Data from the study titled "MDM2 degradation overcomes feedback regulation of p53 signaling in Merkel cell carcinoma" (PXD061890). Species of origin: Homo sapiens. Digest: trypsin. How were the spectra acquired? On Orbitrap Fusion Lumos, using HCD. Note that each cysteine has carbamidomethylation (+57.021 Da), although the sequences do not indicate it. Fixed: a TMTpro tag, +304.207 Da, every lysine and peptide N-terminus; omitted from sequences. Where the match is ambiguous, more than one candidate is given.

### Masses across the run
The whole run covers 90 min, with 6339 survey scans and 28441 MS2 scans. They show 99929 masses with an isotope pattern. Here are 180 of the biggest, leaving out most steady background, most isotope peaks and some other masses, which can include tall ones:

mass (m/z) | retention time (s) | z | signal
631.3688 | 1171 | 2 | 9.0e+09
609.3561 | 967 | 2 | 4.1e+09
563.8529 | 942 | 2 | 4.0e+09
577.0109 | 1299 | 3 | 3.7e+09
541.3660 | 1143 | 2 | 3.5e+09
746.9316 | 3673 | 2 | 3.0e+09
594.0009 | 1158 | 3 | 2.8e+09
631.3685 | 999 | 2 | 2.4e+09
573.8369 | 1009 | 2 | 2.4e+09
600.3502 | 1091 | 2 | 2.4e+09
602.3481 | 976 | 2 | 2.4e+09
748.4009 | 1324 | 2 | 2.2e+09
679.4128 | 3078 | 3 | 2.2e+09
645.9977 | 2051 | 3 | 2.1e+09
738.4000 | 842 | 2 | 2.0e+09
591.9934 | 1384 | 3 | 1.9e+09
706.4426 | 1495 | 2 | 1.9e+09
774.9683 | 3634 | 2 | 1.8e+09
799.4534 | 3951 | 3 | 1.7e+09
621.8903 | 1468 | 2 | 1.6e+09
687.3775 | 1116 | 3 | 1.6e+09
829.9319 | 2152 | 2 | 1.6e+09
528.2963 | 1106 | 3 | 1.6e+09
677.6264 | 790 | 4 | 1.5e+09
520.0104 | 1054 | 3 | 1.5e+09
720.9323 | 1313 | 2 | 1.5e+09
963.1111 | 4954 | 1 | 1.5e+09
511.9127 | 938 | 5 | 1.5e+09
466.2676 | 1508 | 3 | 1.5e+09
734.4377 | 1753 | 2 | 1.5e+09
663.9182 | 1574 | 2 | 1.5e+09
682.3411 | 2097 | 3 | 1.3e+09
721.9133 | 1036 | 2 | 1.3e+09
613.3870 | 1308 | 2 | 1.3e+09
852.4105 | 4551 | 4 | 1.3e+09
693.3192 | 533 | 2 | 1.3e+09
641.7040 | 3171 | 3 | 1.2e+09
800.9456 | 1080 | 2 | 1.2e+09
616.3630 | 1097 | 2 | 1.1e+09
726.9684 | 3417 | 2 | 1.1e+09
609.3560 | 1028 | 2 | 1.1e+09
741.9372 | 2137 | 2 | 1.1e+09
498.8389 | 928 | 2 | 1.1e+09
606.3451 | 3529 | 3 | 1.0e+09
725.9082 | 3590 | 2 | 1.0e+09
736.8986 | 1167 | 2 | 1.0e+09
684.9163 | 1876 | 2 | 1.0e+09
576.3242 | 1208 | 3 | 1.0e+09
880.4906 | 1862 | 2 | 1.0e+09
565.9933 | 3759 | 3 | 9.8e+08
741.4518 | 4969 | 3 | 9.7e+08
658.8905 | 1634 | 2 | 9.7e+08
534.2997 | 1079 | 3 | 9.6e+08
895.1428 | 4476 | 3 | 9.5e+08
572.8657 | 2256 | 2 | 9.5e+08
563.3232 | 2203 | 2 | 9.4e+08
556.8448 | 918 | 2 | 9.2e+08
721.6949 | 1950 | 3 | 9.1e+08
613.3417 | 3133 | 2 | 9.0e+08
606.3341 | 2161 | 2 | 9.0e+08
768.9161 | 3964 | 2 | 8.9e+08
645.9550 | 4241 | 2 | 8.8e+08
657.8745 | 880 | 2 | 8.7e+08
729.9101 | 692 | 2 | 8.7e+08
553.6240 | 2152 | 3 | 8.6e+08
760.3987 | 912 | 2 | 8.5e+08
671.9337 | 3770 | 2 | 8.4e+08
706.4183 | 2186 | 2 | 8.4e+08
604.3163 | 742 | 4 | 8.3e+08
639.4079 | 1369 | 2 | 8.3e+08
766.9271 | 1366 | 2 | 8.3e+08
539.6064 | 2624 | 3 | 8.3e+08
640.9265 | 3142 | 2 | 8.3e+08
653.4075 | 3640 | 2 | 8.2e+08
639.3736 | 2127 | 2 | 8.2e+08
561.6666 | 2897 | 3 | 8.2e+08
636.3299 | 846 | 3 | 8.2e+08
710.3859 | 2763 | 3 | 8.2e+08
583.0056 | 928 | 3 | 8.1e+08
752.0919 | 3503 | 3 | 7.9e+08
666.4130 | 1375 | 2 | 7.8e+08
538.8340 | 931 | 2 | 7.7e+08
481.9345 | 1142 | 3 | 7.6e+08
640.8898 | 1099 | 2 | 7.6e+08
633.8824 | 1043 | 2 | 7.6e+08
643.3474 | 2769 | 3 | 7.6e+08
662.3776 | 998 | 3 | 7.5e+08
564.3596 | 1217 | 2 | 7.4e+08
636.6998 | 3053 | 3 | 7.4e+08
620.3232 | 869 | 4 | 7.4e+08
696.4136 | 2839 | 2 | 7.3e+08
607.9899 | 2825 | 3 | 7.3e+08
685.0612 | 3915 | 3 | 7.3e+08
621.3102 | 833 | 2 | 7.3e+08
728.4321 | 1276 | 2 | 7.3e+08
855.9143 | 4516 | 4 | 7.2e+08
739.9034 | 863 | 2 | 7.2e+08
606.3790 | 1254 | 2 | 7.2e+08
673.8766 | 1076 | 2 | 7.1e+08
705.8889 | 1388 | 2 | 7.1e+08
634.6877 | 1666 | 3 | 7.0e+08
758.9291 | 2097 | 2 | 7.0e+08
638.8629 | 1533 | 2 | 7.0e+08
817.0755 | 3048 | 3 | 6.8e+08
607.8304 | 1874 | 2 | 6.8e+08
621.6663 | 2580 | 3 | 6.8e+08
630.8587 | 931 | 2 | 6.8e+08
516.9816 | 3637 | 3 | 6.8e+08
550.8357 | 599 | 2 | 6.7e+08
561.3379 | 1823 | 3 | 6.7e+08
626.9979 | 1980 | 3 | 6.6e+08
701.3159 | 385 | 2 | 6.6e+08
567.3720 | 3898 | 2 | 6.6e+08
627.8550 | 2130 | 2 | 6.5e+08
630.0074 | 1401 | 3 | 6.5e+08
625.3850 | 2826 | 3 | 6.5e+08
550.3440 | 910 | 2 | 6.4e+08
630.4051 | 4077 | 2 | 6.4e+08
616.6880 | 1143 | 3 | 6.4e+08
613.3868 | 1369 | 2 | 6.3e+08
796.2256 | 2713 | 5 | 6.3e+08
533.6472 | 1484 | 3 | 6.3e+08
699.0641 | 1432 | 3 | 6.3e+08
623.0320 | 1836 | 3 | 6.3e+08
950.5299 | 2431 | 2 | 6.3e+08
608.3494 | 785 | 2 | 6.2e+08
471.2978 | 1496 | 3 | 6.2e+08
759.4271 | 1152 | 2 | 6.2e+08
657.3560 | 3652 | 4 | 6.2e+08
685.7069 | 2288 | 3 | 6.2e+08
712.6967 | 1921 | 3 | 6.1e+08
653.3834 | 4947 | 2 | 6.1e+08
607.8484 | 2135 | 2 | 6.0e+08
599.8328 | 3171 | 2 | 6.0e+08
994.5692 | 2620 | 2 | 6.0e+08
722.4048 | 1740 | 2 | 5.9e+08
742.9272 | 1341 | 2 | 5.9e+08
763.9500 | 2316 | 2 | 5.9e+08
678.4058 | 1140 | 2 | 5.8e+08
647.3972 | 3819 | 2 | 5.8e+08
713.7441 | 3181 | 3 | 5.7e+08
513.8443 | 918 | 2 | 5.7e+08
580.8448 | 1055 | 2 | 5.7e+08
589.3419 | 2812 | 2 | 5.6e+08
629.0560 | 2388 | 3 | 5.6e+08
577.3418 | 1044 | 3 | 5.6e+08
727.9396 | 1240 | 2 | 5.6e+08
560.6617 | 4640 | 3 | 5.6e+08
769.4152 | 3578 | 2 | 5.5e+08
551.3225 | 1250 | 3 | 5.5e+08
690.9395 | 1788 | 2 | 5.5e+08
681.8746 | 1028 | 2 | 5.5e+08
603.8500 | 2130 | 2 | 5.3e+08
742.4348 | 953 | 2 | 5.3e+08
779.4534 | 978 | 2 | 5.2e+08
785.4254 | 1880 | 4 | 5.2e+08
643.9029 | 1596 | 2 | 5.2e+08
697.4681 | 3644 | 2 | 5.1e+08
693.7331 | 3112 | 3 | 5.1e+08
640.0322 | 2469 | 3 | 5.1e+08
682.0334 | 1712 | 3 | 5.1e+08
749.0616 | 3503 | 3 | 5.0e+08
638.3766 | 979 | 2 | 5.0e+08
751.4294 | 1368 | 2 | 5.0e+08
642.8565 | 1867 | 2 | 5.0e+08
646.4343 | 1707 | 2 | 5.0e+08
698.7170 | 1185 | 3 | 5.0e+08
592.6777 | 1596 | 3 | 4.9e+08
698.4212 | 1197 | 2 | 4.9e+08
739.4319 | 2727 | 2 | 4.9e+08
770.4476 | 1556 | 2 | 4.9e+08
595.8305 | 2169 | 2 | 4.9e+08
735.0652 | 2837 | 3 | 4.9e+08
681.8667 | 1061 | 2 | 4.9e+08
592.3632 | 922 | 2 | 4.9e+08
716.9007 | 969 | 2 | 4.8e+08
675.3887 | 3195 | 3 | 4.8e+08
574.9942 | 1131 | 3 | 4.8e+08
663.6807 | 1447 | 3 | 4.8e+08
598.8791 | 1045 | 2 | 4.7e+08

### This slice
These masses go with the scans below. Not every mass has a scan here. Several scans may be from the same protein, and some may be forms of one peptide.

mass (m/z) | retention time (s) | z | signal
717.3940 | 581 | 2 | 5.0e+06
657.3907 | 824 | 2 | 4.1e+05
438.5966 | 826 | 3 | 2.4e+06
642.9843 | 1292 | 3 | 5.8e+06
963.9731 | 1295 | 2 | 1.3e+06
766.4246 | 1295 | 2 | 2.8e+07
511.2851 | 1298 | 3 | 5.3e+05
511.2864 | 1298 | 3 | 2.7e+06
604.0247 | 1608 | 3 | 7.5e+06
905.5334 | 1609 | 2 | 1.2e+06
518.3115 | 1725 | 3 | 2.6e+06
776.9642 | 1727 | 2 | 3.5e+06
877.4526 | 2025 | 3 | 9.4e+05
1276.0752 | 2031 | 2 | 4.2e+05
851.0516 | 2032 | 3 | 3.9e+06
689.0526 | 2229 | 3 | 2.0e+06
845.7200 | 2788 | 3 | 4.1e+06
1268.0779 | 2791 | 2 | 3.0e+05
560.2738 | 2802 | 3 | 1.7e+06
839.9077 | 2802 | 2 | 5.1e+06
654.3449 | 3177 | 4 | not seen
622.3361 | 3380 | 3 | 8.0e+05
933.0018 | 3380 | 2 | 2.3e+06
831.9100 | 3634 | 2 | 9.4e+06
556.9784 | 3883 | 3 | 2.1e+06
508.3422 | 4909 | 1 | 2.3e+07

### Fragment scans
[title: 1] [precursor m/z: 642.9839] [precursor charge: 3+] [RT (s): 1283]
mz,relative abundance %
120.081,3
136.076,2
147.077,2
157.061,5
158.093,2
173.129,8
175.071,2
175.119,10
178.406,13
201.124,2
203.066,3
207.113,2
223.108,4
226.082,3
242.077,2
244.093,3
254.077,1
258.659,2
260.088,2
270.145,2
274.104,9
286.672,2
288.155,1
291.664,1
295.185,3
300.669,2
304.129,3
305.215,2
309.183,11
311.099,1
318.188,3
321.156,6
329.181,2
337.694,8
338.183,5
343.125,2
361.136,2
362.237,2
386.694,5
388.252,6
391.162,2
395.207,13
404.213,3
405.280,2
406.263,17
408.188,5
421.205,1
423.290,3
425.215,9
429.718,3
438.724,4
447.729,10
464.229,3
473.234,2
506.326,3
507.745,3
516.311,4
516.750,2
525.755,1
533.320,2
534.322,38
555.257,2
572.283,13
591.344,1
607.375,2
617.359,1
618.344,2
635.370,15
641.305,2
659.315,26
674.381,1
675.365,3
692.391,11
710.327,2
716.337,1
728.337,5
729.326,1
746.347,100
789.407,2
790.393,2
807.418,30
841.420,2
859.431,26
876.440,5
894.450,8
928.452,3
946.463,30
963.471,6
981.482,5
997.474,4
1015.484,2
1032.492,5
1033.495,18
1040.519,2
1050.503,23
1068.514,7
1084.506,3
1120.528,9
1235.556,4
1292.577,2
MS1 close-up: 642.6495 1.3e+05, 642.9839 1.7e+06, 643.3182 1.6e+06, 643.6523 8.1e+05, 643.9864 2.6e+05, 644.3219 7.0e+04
Peaks accounted for: 120.081 = immonium F; 136.076 = immonium Y; 147.077 = int(SS-CO); 157.061 = int(SS-H2O); 158.093 = y1-NH3+; 173.129 = int(SI-CO); 175.071 = int(SS); 175.119 = y1+; 201.124 = int(SI); 203.066 = int(DS); 242.077 = int(GDS-H2O); 260.088 = int(GDS); 270.145 = int(SSI-H2O); 274.104 = int(TGD); 288.155 = int(SSI); 305.215 = tag ion; 321.156 = y2-NH3+; 338.183 = y2+; 361.136 = int(TGDS); 406.263 = b1+; 408.188 = y3-NH3+; 425.215 = y3+; 506.326 = a2+; 516.311 = b2-H2O+; 534.322 = b2+; 555.257 = y4-NH3+; 572.283 = y4+; 607.375 = a3+; 617.359 = b3-H2O+; 618.344 = b3-NH3+; 635.370 = b3+; 641.305 = y5-H2O+; 659.315 = y5+; 674.381 = b4-H2O+; 675.365 = b4-NH3+; 692.391 = b4+; 728.337 = y6-H2O+; 729.326 = y6-NH3+; 746.347 = y6+; 789.407 = b5-H2O+; 790.393 = b5-NH3+; 807.418 = b5+; 841.420 = y7-H2O+; 859.431 = y7+; 876.440 = b6-H2O+; 894.450 = b6+; 928.452 = y8-H2O+; 946.463 = y8+; 963.471 = b7-H2O+; 981.482 = b7+; 1015.484 = y9-H2O+; 1033.495 = y9+; 1040.519 = a8+; 1050.503 = b8-H2O+; 1068.514 = b8+; 1120.528 = y10+; 1235.556 = y11+; 1292.577 = y12+
Ranked matches: {"TQTGDSSSISSFSYR": 0.99}
Protein: GRIP1-associated protein 1 (GRIPAP1, Q4V328)

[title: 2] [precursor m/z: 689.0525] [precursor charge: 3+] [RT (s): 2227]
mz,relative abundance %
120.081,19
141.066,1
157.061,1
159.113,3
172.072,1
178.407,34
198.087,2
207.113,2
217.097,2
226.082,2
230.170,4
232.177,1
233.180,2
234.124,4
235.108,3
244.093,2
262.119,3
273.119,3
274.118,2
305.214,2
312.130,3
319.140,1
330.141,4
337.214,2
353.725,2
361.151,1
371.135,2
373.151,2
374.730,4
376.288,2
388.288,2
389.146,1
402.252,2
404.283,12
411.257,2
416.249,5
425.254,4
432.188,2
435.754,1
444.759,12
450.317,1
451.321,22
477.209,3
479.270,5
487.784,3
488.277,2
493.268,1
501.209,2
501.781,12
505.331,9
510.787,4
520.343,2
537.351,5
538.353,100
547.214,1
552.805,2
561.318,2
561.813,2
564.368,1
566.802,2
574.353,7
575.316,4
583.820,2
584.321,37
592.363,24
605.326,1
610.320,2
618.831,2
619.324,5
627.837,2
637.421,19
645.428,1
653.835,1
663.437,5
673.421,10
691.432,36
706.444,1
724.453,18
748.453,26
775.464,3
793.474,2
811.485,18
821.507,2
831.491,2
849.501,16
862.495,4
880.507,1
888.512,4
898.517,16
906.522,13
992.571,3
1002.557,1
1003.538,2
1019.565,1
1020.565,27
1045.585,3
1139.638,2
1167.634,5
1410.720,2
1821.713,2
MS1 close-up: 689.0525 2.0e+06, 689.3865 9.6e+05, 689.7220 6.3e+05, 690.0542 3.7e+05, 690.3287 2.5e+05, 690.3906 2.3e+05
Peaks accounted for: 120.081 = immonium F; 172.072 = int(GN); 207.113 = int(FS-CO); 217.097 = int(FS-H2O); 234.124 = int(NF-CO); 235.108 = int(FS); 262.119 = int(NF); 273.119 = int(TGN); 305.214 = tag ion; 319.140 = int(GNF); 330.141 = int(GTGN); 353.725 = y4-H2O++; 376.288 = a1+; 404.283 = b1+; 451.321 = y1+; 505.331 = b2+; 520.343 = y2-H2O+; 538.353 = y2+; 564.368 = a3+; 574.353 = b3-H2O+; 592.363 = b3+; 637.421 = y3+; 663.437 = a4+; 673.421 = b4-H2O+; 691.432 = b4+; 706.444 = y4-H2O+; 724.453 = y4+; 748.453 = b5+; 793.474 = y5-H2O+; 811.485 = y5+; 821.507 = a6+; 831.491 = b6-H2O+; 849.501 = b6+; 880.507 = y6-H2O+; 888.512 = b7-H2O+; 898.517 = y6+; 906.522 = b7+; 992.571 = a8+; 1002.557 = b8-H2O+; 1003.538 = b8-NH3+; 1020.565 = b8+; 1045.585 = y7+; 1139.638 = a9+; 1167.634 = b9+; 1410.720 = b12-H2O+
Ranked matches: {"VTSVGTGNFSSSVSK": 0.99}
Protein: Ligand-dependent nuclear receptor-interacting factor 1 (LRIF1, Q5T3J3)

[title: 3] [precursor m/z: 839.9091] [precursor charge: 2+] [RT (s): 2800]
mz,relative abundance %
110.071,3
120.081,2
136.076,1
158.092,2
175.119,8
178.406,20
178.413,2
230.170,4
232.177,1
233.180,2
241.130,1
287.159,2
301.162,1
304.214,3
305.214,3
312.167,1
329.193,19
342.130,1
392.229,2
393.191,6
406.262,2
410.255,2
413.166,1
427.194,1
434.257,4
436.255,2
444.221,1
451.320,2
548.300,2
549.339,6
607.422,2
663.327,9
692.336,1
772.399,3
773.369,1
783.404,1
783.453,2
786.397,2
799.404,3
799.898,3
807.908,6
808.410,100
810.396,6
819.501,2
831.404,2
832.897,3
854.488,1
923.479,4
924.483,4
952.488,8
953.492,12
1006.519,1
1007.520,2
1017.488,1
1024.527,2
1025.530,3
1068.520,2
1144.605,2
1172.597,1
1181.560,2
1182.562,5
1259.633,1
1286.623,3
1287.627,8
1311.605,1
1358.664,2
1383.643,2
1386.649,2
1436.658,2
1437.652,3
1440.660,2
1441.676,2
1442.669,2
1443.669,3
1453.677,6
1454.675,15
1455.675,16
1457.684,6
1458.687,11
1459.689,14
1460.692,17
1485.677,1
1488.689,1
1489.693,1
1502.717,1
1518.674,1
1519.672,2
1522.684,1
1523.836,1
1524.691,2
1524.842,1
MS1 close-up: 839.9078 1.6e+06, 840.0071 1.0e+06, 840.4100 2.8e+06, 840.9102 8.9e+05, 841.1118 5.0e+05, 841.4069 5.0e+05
Peaks accounted for: 120.081 = immonium F; 158.092 = y1-NH3+; 175.119 = y1+; 305.214 = tag ion; 329.193 = y3-CH4SO+; 393.191 = y3+; 406.262 = a1+; 434.257 = b1+; 444.221 = y4-CH4SO+; 548.300 = b2+; 663.327 = b3+; 692.336 = y6-CH4SO+; 807.908 = parent-CH4SO++; 810.396 = b4+; 923.479 = b5+; 924.483 = b5+ 13C; 952.488 = y8-CH4SO+; 1006.519 = b6-H2O+; 1024.527 = b6+; 1181.560 = y10-CH4SO+; 1286.623 = b8+
Ranked matches: {"ENDFLTFDAM[Oxidation]R": 0.90}
Protein: General transcription and DNA repair factor IIH helicase subunit XPD (ERCC2, P18074)

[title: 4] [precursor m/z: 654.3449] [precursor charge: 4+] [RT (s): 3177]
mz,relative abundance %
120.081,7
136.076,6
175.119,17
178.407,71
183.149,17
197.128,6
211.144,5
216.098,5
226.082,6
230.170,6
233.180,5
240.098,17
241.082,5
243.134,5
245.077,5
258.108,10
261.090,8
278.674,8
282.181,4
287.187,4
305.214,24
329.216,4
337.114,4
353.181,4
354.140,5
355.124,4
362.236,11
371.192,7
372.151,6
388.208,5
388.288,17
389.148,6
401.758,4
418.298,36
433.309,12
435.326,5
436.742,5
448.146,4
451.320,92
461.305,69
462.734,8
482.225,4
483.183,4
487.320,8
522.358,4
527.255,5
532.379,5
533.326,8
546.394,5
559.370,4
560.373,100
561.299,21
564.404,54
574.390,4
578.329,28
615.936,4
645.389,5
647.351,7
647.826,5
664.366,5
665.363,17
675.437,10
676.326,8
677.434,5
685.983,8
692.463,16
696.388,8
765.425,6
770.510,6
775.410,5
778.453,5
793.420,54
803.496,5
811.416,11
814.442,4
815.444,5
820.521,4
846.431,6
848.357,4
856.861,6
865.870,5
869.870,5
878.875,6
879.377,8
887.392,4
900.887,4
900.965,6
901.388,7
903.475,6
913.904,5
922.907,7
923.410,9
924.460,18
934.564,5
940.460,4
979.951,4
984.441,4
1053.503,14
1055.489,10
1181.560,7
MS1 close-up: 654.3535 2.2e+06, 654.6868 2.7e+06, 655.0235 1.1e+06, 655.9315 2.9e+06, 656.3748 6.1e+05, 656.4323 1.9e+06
Peaks accounted for: 305.214 = tag ion; 353.181 = int(EQL-H2O); 354.140 = int(QEN-H2O); 371.192 = int(EQL); 372.151 = int(QEN); 389.148 = int(QME); 418.298 = b1+; 433.309 = y1-H2O+; 451.320 = y1+; 546.394 = y2-H2O+; 564.404 = y2+; 578.329 = b2+; 647.351 = b3-H2O+; 665.363 = b3+; 675.437 = y3-NH3+; 692.463 = y3+; 765.425 = a4+; 775.410 = b4-H2O+; 793.420 = b4+; 803.496 = y4-NH3+; 820.521 = y4+; 924.460 = b5+; 934.564 = y5+; 1053.503 = b6+; 1181.560 = b7+
Ranked matches: {"LCSQMEQLEQENQQLK": 0.99}
Protein: GRIP1-associated protein 1 (GRIPAP1, Q4V328)

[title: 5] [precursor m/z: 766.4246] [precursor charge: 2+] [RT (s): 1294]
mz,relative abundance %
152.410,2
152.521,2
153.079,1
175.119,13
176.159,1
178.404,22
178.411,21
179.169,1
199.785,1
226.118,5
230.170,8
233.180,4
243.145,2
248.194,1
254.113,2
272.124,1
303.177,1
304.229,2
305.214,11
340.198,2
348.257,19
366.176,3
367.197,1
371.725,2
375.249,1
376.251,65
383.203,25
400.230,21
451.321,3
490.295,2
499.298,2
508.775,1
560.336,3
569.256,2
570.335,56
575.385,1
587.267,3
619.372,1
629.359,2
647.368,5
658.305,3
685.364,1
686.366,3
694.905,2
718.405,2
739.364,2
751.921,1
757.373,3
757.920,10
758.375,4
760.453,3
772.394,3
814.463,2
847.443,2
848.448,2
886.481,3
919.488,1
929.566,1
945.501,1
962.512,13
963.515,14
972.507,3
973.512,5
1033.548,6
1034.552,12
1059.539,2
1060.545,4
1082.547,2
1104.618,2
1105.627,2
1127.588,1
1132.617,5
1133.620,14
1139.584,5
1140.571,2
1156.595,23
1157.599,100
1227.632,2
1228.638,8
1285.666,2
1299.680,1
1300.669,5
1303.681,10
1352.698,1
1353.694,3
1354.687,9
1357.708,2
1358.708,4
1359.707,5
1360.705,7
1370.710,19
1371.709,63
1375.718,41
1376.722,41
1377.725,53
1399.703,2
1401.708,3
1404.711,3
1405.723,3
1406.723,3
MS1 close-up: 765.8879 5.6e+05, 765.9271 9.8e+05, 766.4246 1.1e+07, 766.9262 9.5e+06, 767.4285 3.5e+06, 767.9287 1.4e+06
Peaks accounted for: 175.119 = y1+; 254.113 = int(PSS-H2O); 272.124 = int(PSS); 303.177 = y2+; 305.214 = tag ion; 348.257 = a1+; 376.251 = b1+; 383.203 = y3-NH3+; 400.230 = y3+; 499.298 = y4+; 560.336 = b3+; 570.335 = y5+; 587.267 = int(PSSLSD); 619.372 = a4+; 629.359 = b4-H2O+; 647.368 = b4+; 685.364 = y6+; 760.453 = b5+; 772.394 = y7+; 962.512 = b7+; 963.515 = b7+ 13C; 972.507 = y9+; 1033.548 = b8+; 1059.539 = y10+; 1104.618 = a9+; 1132.617 = b9+; 1156.595 = y11+
Ranked matches: {"APSSLSDAVPQR": 0.99}
Protein: SURP and G-patch domain-containing protein 2 (SUGP2, Q8IX01)

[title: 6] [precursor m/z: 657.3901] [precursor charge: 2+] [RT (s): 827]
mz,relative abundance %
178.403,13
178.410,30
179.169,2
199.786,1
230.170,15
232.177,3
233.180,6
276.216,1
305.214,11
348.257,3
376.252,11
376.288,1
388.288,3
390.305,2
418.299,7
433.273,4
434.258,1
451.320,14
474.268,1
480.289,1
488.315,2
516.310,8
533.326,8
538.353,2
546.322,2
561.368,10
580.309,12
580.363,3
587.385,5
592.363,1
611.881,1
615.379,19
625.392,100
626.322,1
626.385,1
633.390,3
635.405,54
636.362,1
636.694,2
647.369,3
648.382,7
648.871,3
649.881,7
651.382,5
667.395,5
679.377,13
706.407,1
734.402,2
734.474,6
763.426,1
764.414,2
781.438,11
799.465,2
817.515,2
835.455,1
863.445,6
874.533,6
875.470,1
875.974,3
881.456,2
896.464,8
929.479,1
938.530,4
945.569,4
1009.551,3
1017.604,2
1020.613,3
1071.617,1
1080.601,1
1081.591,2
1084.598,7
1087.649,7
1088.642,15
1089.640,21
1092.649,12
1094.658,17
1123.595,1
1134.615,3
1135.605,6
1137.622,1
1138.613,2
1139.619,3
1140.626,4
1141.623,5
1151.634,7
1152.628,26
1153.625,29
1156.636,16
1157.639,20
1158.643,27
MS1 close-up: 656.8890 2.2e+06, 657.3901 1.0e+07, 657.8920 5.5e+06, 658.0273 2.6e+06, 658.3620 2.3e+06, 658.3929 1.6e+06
Peaks accounted for: 305.214 = tag ion; 348.257 = a1+; 376.252 = b1+; 433.273 = b2+; 451.320 = y1+; 516.310 = b3-CH4SO+; 538.353 = y2+; 580.309 = b3+; 615.379 = b4-CH4SO+; 625.392 = parent-CH4SO++; 635.405 = y3+; 648.382 = parent-H2O++; 651.382 = a4+; 679.377 = b4+; 734.474 = y4+; 799.465 = b6-CH4SO+; 817.515 = y5-CH4SO+; 874.533 = y6-CH4SO+; 938.530 = y6+
Ranked matches: {"AGM[Oxidation]VPSK": 0.99}
Protein: Mitochondrial antiviral-signaling protein (MAVS, Q7Z434)

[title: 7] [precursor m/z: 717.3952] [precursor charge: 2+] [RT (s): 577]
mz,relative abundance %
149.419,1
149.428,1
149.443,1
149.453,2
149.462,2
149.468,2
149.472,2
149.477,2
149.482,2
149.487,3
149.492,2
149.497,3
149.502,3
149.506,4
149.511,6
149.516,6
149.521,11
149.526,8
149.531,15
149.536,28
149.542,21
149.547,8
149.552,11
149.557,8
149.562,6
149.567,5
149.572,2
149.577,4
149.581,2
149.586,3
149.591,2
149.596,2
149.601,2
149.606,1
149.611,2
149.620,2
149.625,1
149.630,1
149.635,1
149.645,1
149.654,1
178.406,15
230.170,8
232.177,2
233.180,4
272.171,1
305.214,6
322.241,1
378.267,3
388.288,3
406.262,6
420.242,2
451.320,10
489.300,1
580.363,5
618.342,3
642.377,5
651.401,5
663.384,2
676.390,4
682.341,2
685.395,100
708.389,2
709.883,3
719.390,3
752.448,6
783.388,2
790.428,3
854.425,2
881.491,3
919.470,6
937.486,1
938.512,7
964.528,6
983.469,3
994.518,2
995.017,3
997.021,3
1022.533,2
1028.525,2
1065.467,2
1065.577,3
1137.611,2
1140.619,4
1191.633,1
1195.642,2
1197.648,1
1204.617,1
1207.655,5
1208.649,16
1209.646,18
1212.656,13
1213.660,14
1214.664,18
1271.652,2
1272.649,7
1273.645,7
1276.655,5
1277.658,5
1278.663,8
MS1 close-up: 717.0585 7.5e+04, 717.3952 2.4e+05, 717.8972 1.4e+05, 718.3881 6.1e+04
Peaks accounted for: 305.214 = tag ion; 378.267 = a1+; 406.262 = b1+; 451.320 = y1+; 489.300 = b2-CH4SO+; 580.363 = y2+; 618.342 = b3-CH4SO+; 651.401 = y3+; 682.341 = b3+; 685.395 = parent-CH4SO++; 708.389 = parent-H2O++; 719.390 = b4-CH4SO+; 752.448 = y4+; 783.388 = b4+; 790.428 = b5-CH4SO+; 854.425 = b5+; 881.491 = y5+; 919.470 = b6-CH4SO+; 964.528 = y6-CH4SO+; 983.469 = b6+; 1028.525 = y6+
Ranked matches: {"TM[Oxidation]ETAEK": 0.90}
Protein: SURP and G-patch domain-containing protein 2 (SUGP2, Q8IX01)

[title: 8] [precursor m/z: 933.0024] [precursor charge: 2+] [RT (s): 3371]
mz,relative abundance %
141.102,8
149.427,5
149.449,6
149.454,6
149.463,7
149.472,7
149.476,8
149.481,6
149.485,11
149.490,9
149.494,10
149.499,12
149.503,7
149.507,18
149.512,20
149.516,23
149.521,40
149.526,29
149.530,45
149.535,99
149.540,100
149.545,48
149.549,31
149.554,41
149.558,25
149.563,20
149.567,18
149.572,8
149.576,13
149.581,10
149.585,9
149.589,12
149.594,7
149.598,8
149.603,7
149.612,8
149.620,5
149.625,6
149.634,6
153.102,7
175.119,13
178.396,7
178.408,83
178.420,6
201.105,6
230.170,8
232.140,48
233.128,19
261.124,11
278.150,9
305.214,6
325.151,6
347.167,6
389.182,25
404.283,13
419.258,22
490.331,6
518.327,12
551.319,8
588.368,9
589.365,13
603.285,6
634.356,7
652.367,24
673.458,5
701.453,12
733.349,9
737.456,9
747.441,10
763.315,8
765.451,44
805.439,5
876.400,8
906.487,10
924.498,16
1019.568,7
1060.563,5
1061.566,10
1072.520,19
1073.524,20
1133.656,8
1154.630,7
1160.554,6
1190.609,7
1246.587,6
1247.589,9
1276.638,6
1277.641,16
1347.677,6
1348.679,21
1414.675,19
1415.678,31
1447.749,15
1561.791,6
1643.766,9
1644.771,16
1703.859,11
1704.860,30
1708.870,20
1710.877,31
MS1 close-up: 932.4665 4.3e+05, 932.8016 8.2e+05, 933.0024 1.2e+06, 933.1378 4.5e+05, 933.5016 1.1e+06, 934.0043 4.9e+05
Peaks accounted for: 175.119 = y1+; 232.140 = y2+; 305.214 = tag ion; 347.167 = y3+; 419.258 = b1+; 490.331 = a2+; 518.327 = b2+; 589.365 = b3+; 733.349 = y7+; 805.439 = b5+; 906.487 = b6+; 1019.568 = b7+; 1060.563 = y10+; 1276.638 = y12+; 1347.677 = y13+
Ranked matches: {"NVASETLLSLGEDGR": 0.90}
Protein: Rho family-interacting cell polarization regulator 2 (RIPOR2, Q9Y4F9)
Apparently also in the isolation window: VM[Oxidation]TIPYQPMPASSPVICAGGQDR, charge 3, m/z 932.47; its peaks: 551.319 = b2+; 603.285 = y6+; 652.367 = b3+; 763.315 = y7+; 765.451 = b4+; 876.400 = y8+; 1072.520 = y10+; 1246.587 = y12+; 1414.675 = y14+

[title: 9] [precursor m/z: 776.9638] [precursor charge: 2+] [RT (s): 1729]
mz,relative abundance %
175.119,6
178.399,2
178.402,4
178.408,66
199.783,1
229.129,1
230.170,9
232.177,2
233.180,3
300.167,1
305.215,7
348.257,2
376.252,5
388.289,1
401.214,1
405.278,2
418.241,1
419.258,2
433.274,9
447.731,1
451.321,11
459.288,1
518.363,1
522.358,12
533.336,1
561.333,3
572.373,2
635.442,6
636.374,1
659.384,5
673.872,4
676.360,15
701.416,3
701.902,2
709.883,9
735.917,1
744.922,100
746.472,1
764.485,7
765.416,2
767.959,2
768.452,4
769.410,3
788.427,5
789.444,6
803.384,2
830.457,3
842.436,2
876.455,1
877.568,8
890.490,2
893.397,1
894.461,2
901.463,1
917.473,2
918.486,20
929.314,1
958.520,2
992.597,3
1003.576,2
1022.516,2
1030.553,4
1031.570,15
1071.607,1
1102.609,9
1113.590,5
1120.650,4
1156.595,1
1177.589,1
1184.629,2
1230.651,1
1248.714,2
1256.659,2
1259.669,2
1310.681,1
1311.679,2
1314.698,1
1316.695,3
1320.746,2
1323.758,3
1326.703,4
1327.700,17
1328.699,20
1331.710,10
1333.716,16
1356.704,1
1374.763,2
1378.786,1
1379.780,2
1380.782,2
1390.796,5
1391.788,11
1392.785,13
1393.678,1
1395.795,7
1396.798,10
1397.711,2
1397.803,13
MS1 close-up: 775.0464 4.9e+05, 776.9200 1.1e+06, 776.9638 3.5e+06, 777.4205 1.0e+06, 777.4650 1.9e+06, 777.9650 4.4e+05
Peaks accounted for: 305.215 = tag ion; 405.278 = a1+; 433.274 = b1+; 451.321 = y1+; 522.358 = y2+; 533.336 = a2+; 561.333 = b2+; 635.442 = y3+; 676.360 = b3+; 746.472 = y4-H2O+; 764.485 = y4+; 767.959 = parent-H2O++; 768.452 = parent-NH3++; 789.444 = b4+; 877.568 = y5+; 890.490 = a5+; 901.463 = b5-NH3+; 918.486 = b5+; 992.597 = y6+; 1003.576 = a6+; 1031.570 = b6+; 1102.609 = b7+; 1120.650 = y7+
Ranked matches: {"QQDLEIAK": 0.99}
Protein: GEM-interacting protein (GMIP, Q9P107)

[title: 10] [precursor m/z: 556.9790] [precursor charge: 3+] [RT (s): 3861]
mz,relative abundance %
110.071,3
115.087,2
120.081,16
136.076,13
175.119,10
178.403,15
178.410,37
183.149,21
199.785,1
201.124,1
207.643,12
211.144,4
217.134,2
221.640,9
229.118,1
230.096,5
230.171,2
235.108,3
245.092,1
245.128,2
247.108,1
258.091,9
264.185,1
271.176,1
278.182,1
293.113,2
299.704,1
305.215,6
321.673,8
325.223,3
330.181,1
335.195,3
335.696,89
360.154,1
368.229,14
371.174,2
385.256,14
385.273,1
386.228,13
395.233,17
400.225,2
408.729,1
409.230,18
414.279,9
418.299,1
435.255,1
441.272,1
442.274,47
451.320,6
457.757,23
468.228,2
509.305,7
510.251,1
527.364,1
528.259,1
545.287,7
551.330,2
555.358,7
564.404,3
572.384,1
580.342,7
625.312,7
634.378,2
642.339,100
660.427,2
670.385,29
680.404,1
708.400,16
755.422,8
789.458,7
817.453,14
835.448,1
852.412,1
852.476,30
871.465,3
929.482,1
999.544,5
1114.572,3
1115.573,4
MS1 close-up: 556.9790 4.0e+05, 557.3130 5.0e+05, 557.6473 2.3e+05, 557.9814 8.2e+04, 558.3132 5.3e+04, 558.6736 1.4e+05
Peaks accounted for: 110.071 = immonium H; 120.081 = immonium F; 175.119 = y1+; 183.149 = int(PI-CO); 201.124 = int(ID-CO); 211.144 = int(PI); 217.134 = int(FP-CO); 221.640 = b1++; 229.118 = int(ID); 230.096 = int(PC-CO); 245.128 = int(FP); 258.091 = int(PC); 271.176 = y2-NH3+; 278.182 = b2++; 305.215 = tag ion; 321.673 = y5++; 335.696 = b3++; 360.154 = int(DFP); 368.229 = y3-NH3+; 371.174 = int(IPC); 385.256 = y3+; 400.225 = b4-H2O++; 409.230 = b4++; 414.279 = a1+; 442.274 = b1+; 457.757 = b5++; 468.228 = int(PIPC); 527.364 = a2+; 528.259 = y4-NH3+; 545.287 = y4+; 555.358 = b2+; 625.312 = y5-NH3+; 642.339 = y5+; 670.385 = b3+; 755.422 = y6+; 789.458 = a4+; 817.453 = b4+; 835.448 = y7-NH3+; 852.476 = y7+; 999.544 = y8+; 1114.572 = y9+; 1115.573 = y9+ 13C
Ranked matches: {"HIDFPIPCPLR": 0.99}
Protein: Mitogen-activated protein kinase kinase kinase kinase 3 (MAP4K3, Q8IVH8)

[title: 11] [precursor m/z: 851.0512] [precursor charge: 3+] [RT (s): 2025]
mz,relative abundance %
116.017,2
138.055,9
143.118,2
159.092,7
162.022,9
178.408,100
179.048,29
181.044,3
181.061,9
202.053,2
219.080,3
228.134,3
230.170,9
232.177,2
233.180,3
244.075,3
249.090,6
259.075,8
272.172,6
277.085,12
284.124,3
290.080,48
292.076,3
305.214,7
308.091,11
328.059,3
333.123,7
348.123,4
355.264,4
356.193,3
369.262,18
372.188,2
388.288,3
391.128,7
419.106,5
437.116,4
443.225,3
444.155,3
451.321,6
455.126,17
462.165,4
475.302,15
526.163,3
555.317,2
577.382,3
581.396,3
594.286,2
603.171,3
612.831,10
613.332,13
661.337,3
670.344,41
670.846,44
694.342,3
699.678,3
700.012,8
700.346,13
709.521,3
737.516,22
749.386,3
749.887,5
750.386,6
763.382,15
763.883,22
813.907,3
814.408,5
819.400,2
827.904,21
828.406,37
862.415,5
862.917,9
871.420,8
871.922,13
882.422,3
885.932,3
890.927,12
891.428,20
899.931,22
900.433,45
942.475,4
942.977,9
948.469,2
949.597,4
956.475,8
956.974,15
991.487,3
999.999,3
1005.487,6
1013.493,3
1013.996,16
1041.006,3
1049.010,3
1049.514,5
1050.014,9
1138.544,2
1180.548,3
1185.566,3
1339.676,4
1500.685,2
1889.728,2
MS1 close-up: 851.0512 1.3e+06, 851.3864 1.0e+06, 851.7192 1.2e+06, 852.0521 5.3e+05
Peaks accounted for: 159.092 = immonium W; 179.048 = y1+; 290.080 = y2-H2O+; 305.214 = tag ion; 308.091 = y2+; 333.123 = int(NAM[Oxidation]); 348.123 = int(AM[Oxidation]E); 356.193 = int(GLNA); 369.262 = b1++; 372.188 = int(SGLN); 391.128 = y3-CH4SO+; 437.116 = y3-H2O+; 455.126 = y3+; 462.165 = y4-CH4SO+; 475.302 = b3++; 526.163 = y4+; 555.317 = b4++; 603.171 = int(PDCDD); 612.831 = b5++; 613.332 = b5++ 13C; 661.337 = b6-H2O++; 670.344 = b6++; 670.846 = b6++ 13C; 709.521 = a1+; 737.516 = b1+; 763.382 = b7++; 763.883 = b7++ 13C; 827.904 = b8++; 828.406 = b8++ 13C; 862.415 = b9-H2O++; 862.917 = b9-H2O++ 13C; 871.420 = b9++; 871.922 = b9++ 13C; 890.927 = b10-H2O++; 891.428 = b10-H2O++ 13C; 899.931 = b10++; 900.433 = b10++ 13C; 949.597 = b3+; 956.475 = b11++; 956.974 = b11++ 13C; 1013.493 = b12++; 1049.010 = b13++; 1049.514 = b13++ 13C; 1050.014 = b13++ 13C2; 1339.676 = b6+
Ranked matches: {"KPDCDDWESGLNAM[Oxidation]EC": 0.99}
Protein: Ferritin heavy chain (FTH1, P02794)

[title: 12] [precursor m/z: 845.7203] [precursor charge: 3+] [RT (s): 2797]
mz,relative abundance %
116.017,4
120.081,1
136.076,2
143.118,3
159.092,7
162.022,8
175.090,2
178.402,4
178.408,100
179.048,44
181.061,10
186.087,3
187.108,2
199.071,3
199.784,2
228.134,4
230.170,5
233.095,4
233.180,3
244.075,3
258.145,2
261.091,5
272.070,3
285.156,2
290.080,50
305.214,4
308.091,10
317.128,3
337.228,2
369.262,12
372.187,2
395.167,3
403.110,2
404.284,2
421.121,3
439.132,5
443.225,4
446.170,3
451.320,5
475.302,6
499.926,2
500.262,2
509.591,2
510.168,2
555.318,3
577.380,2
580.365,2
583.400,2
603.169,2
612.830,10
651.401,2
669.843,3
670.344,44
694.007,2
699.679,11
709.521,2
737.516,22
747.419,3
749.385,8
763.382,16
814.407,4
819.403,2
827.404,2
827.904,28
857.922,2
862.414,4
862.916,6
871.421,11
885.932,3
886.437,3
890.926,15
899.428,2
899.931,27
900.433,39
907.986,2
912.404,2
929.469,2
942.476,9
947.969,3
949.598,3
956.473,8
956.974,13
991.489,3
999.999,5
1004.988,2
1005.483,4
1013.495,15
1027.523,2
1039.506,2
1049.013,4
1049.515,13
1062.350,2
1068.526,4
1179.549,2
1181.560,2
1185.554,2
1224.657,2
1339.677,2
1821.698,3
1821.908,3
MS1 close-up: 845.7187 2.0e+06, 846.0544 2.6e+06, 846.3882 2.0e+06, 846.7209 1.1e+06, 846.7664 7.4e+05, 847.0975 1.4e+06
Against scan 11, the neutral mass is about 15.99 Da lighter. Shared peaks include that scan's b8++, b9++, b10++, b11++, b12++, b13++, y1+ and y2+. Moved by the same mass: that scan's y3+ to 439.132, y4+ to 510.168.
Peaks accounted for: 159.092 = immonium W; 179.048 = y1+; 186.087 = int(NA); 228.134 = int(LN); 233.095 = int(ME-CO); 258.145 = int(SGL); 261.091 = int(ME); 285.156 = int(GLN); 290.080 = y2-H2O+; 305.214 = tag ion; 308.091 = y2+; 317.128 = int(NAM); 369.262 = b1++; 372.187 = int(SGLN); 421.121 = y3-H2O+; 439.132 = y3+; 446.170 = int(NAME); 475.302 = b3++; 510.168 = y4+; 555.318 = b4++; 603.169 = int(PDCDD); 612.830 = b5++; 670.344 = b6++; 709.521 = a1+; 737.516 = b1+; 763.382 = b7++; 827.904 = b8++; 862.414 = b9-H2O++; 862.916 = b9-H2O++ 13C; 871.421 = b9++; 890.926 = b10-H2O++; 899.931 = b10++; 900.433 = b10++ 13C; 947.969 = b11-NH3++; 949.598 = b3+; 956.473 = b11++; 956.974 = b11++ 13C; 1004.988 = b12-NH3++; 1005.483 = b12-NH3++ 13C; 1013.495 = b12++; 1049.013 = b13++; 1224.657 = b5+; 1339.677 = b6+
Ranked matches: {"KPDCDDWESGLNAMEC": 0.99}
Protein: Ferritin heavy chain (FTH1, P02794)

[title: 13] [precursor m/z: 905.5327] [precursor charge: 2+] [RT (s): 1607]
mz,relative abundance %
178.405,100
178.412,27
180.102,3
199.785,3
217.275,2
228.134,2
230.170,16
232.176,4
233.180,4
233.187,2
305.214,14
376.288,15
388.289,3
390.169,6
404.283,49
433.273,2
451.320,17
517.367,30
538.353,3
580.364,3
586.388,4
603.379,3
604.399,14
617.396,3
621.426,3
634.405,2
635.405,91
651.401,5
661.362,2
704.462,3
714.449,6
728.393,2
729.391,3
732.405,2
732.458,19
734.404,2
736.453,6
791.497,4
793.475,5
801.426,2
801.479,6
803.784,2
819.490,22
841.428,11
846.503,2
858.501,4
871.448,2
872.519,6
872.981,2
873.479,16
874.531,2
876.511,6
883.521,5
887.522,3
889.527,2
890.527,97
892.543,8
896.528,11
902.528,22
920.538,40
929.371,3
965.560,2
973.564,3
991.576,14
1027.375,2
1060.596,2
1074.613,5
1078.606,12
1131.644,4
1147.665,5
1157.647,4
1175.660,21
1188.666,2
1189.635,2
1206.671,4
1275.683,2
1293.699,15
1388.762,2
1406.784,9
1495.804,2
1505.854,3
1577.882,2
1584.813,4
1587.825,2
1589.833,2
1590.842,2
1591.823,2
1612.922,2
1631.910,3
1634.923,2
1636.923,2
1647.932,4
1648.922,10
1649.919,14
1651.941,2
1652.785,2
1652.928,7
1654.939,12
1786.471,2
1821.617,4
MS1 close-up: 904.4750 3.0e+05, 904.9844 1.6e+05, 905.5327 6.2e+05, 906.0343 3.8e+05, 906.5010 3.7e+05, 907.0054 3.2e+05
Peaks accounted for: 305.214 = tag ion; 376.288 = a1+; 404.283 = b1+; 451.320 = y1+; 517.367 = b2+; 538.353 = y2+; 586.388 = b3-H2O+; 604.399 = b3+; 617.396 = y3-H2O+; 635.405 = y3+; 704.462 = a4+; 714.449 = b4-H2O+; 732.458 = b4+; 736.453 = y4+; 791.497 = a5+; 793.475 = y5+; 801.479 = b5-H2O+; 819.490 = b5+; 872.519 = y6-H2O+; 890.527 = y6+; 892.543 = a6+; 896.528 = parent-H2O++; 902.528 = b6-H2O+; 920.538 = b6+; 973.564 = y7-H2O+; 991.576 = y7+; 1060.596 = y8-H2O+; 1074.613 = b8+; 1078.606 = y8+; 1147.665 = a9+; 1157.647 = b9-H2O+; 1175.660 = b9+; 1188.666 = y9-H2O+; 1189.635 = y9-NH3+; 1206.671 = y9+; 1275.683 = y10-H2O+; 1293.699 = y10+; 1388.762 = y11-H2O+; 1406.784 = y11+
Ranked matches: {"VLSQSTPGTPSK": 0.99}
Protein: Protein lin-54 homolog (LIN54, Q6MZP7)

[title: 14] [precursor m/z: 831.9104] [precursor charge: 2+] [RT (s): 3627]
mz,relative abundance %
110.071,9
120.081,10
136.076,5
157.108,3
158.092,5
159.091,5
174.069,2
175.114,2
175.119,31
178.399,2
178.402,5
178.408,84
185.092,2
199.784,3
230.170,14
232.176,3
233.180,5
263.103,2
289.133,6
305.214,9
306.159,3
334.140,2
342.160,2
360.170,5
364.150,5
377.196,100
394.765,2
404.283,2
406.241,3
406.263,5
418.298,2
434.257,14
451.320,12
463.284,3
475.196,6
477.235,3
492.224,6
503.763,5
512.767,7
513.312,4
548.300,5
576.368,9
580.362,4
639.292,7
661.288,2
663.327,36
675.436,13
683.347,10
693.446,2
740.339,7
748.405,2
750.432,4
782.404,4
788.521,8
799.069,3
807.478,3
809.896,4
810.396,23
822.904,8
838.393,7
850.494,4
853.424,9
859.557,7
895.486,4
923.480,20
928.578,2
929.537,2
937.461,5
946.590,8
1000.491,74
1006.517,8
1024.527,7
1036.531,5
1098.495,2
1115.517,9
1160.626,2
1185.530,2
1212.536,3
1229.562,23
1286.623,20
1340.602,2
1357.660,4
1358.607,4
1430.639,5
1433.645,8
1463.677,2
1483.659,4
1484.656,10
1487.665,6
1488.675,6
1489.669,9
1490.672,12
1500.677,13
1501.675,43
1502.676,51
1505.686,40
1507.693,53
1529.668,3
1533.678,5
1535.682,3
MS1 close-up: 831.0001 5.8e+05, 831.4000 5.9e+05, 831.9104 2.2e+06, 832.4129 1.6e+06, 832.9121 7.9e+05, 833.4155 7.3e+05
Compared with scan 3, this peptide measures about 16.00 Da lighter. Recurring here: that scan's b1+, b2+, b3+, b4+, b5+, b6+, b8+ and y1+. Moved by the same mass: that scan's y3+ to 377.196.
Peaks accounted for: 120.081 = immonium F; 157.108 = y1-H2O+; 158.092 = y1-NH3+; 175.119 = y1+; 263.103 = int(DF); 289.133 = y2-NH3+; 305.214 = tag ion; 306.159 = y2+; 334.140 = int(FDA); 360.170 = y3-NH3+; 364.150 = int(TFD); 377.196 = y3+; 406.263 = a1+; 434.257 = b1+; 475.196 = y4-NH3+; 477.235 = int(DFLT); 492.224 = y4+; 548.300 = b2+; 639.292 = y5+; 663.327 = b3+; 740.339 = y6+; 782.404 = a4+; 810.396 = b4+; 822.904 = parent-H2O++; 853.424 = y7+; 895.486 = a5+; 923.480 = b5+; 1000.491 = y8+; 1006.517 = b6-H2O+; 1024.527 = b6+; 1098.495 = y9-NH3+; 1115.517 = y9+; 1212.536 = y10-NH3+; 1229.562 = y10+; 1286.623 = b8+; 1357.660 = b9+
Ranked matches: {"ENDFLTFDAMR": 0.99}
Protein: General transcription and DNA repair factor IIH helicase subunit XPD (ERCC2, P18074)
Apparently also in the isolation window: EMSADVVCMSLANVPPGEQR, charge 3, m/z 832.08; its peaks: 683.347 = y6+; 838.393 = b5+; 937.461 = b6+; 1036.531 = b7+

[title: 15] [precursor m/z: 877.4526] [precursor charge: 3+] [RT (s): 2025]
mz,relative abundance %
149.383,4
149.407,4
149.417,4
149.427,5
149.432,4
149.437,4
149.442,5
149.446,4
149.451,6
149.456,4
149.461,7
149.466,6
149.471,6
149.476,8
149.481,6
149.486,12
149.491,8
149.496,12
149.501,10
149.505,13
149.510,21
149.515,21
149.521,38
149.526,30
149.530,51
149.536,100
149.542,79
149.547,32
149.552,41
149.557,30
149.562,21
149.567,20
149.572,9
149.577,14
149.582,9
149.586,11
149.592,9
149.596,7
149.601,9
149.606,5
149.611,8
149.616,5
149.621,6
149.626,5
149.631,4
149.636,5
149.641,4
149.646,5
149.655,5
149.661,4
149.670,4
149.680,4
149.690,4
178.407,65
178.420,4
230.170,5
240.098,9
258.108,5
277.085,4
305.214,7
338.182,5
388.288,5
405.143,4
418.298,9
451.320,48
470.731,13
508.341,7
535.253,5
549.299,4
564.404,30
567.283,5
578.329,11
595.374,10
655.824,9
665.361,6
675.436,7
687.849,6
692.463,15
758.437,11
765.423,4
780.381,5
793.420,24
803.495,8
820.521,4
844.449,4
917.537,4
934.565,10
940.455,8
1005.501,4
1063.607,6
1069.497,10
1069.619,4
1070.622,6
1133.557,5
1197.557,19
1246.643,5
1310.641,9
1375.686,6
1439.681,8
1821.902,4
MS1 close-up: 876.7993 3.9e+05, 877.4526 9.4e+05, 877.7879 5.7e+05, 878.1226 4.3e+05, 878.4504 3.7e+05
Compared with scan 4, this peptide measures about 15.99 Da heavier. Shared peaks include that scan's b2+, b3+, b4+, y1+, y2+, y3+, y4+ and y5+. Moved by the same mass: scan 4's b5+ to 940.455, b6+ to 1069.497, b7+ to 1197.557.
Peaks accounted for: 305.214 = tag ion; 418.298 = b1+; 451.320 = y1+; 564.404 = y2+; 578.329 = b2+; 665.361 = b3+; 675.436 = y3-NH3+; 692.463 = y3+; 765.423 = a4+; 793.420 = b4+; 803.495 = y4-NH3+; 820.521 = y4+; 917.537 = y5-NH3+; 934.565 = y5+; 940.455 = b5+; 1005.501 = b6-CH4SO+; 1063.607 = y6+; 1069.497 = b6+; 1133.557 = b7-CH4SO+; 1197.557 = b7+; 1246.643 = b8-CH4SO+; 1310.641 = b8+; 1375.686 = b9-CH4SO+; 1439.681 = b9+
Ranked matches: {"LCSQM[Oxidation]EQLEQENQQLK": 0.99}
Protein: GRIP1-associated protein 1 (GRIPAP1, Q4V328)

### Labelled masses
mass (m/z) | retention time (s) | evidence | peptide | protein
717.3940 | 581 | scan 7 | TM[Oxidation]ETAEK | SUGP2
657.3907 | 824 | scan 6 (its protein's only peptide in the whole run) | AGM[Oxidation]VPSK | MAVS (rests on one peptide)
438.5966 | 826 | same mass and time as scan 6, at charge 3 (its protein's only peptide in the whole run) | AGM[Oxidation]VPSK | MAVS (rests on one peptide)
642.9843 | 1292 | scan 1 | TQTGDSSSISSFSYR | GRIPAP1
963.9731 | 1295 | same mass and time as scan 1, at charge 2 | TQTGDSSSISSFSYR | GRIPAP1
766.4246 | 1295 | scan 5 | APSSLSDAVPQR | SUGP2
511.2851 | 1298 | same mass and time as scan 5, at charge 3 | APSSLSDAVPQR | SUGP2
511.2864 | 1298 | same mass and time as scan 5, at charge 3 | APSSLSDAVPQR | SUGP2
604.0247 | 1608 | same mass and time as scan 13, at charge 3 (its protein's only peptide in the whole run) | VLSQSTPGTPSK | LIN54 (rests on one peptide)
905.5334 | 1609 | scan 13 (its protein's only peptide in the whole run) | VLSQSTPGTPSK | LIN54 (rests on one peptide)
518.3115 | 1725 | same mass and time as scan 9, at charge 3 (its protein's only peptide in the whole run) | QQDLEIAK | GMIP (rests on one peptide)
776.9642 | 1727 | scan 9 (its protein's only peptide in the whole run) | QQDLEIAK | GMIP (rests on one peptide)
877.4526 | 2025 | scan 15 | LCSQM[Oxidation]EQLEQENQQLK | GRIPAP1
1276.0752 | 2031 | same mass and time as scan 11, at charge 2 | KPDCDDWESGLNAM[Oxidation]EC | FTH1
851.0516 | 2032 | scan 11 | KPDCDDWESGLNAM[Oxidation]EC | FTH1
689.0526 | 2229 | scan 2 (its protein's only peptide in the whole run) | VTSVGTGNFSSSVSK | LRIF1 (rests on one peptide)
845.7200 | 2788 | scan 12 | KPDCDDWESGLNAMEC | FTH1
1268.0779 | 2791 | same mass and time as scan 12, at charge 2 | KPDCDDWESGLNAMEC | FTH1
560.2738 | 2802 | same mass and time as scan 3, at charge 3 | ENDFLTFDAM[Oxidation]R | ERCC2
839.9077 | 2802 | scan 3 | ENDFLTFDAM[Oxidation]R | ERCC2
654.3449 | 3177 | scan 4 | LCSQMEQLEQENQQLK | GRIPAP1
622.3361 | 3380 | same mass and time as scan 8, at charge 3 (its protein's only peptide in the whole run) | NVASETLLSLGEDGR | RIPOR2 (rests on one peptide)
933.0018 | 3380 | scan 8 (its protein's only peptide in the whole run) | NVASETLLSLGEDGR | RIPOR2 (rests on one peptide)
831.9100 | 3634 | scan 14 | ENDFLTFDAMR | ERCC2
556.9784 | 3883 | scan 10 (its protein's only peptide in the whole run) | HIDFPIPCPLR | MAP4K3 (rests on one peptide)
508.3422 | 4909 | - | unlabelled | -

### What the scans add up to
- Scans 1, 4 and 15: 2 peptides of GRIP1-associated protein 1 (GRIPAP1, Q4V328). These scans cover residues 103-118 and 659-673 of its 841 residues.
- Scans 5 and 7: 2 peptides of SURP and G-patch domain-containing protein 2 (SUGP2, Q8IX01). These scans cover residues 570-581 and 784-790 of its 1082 residues.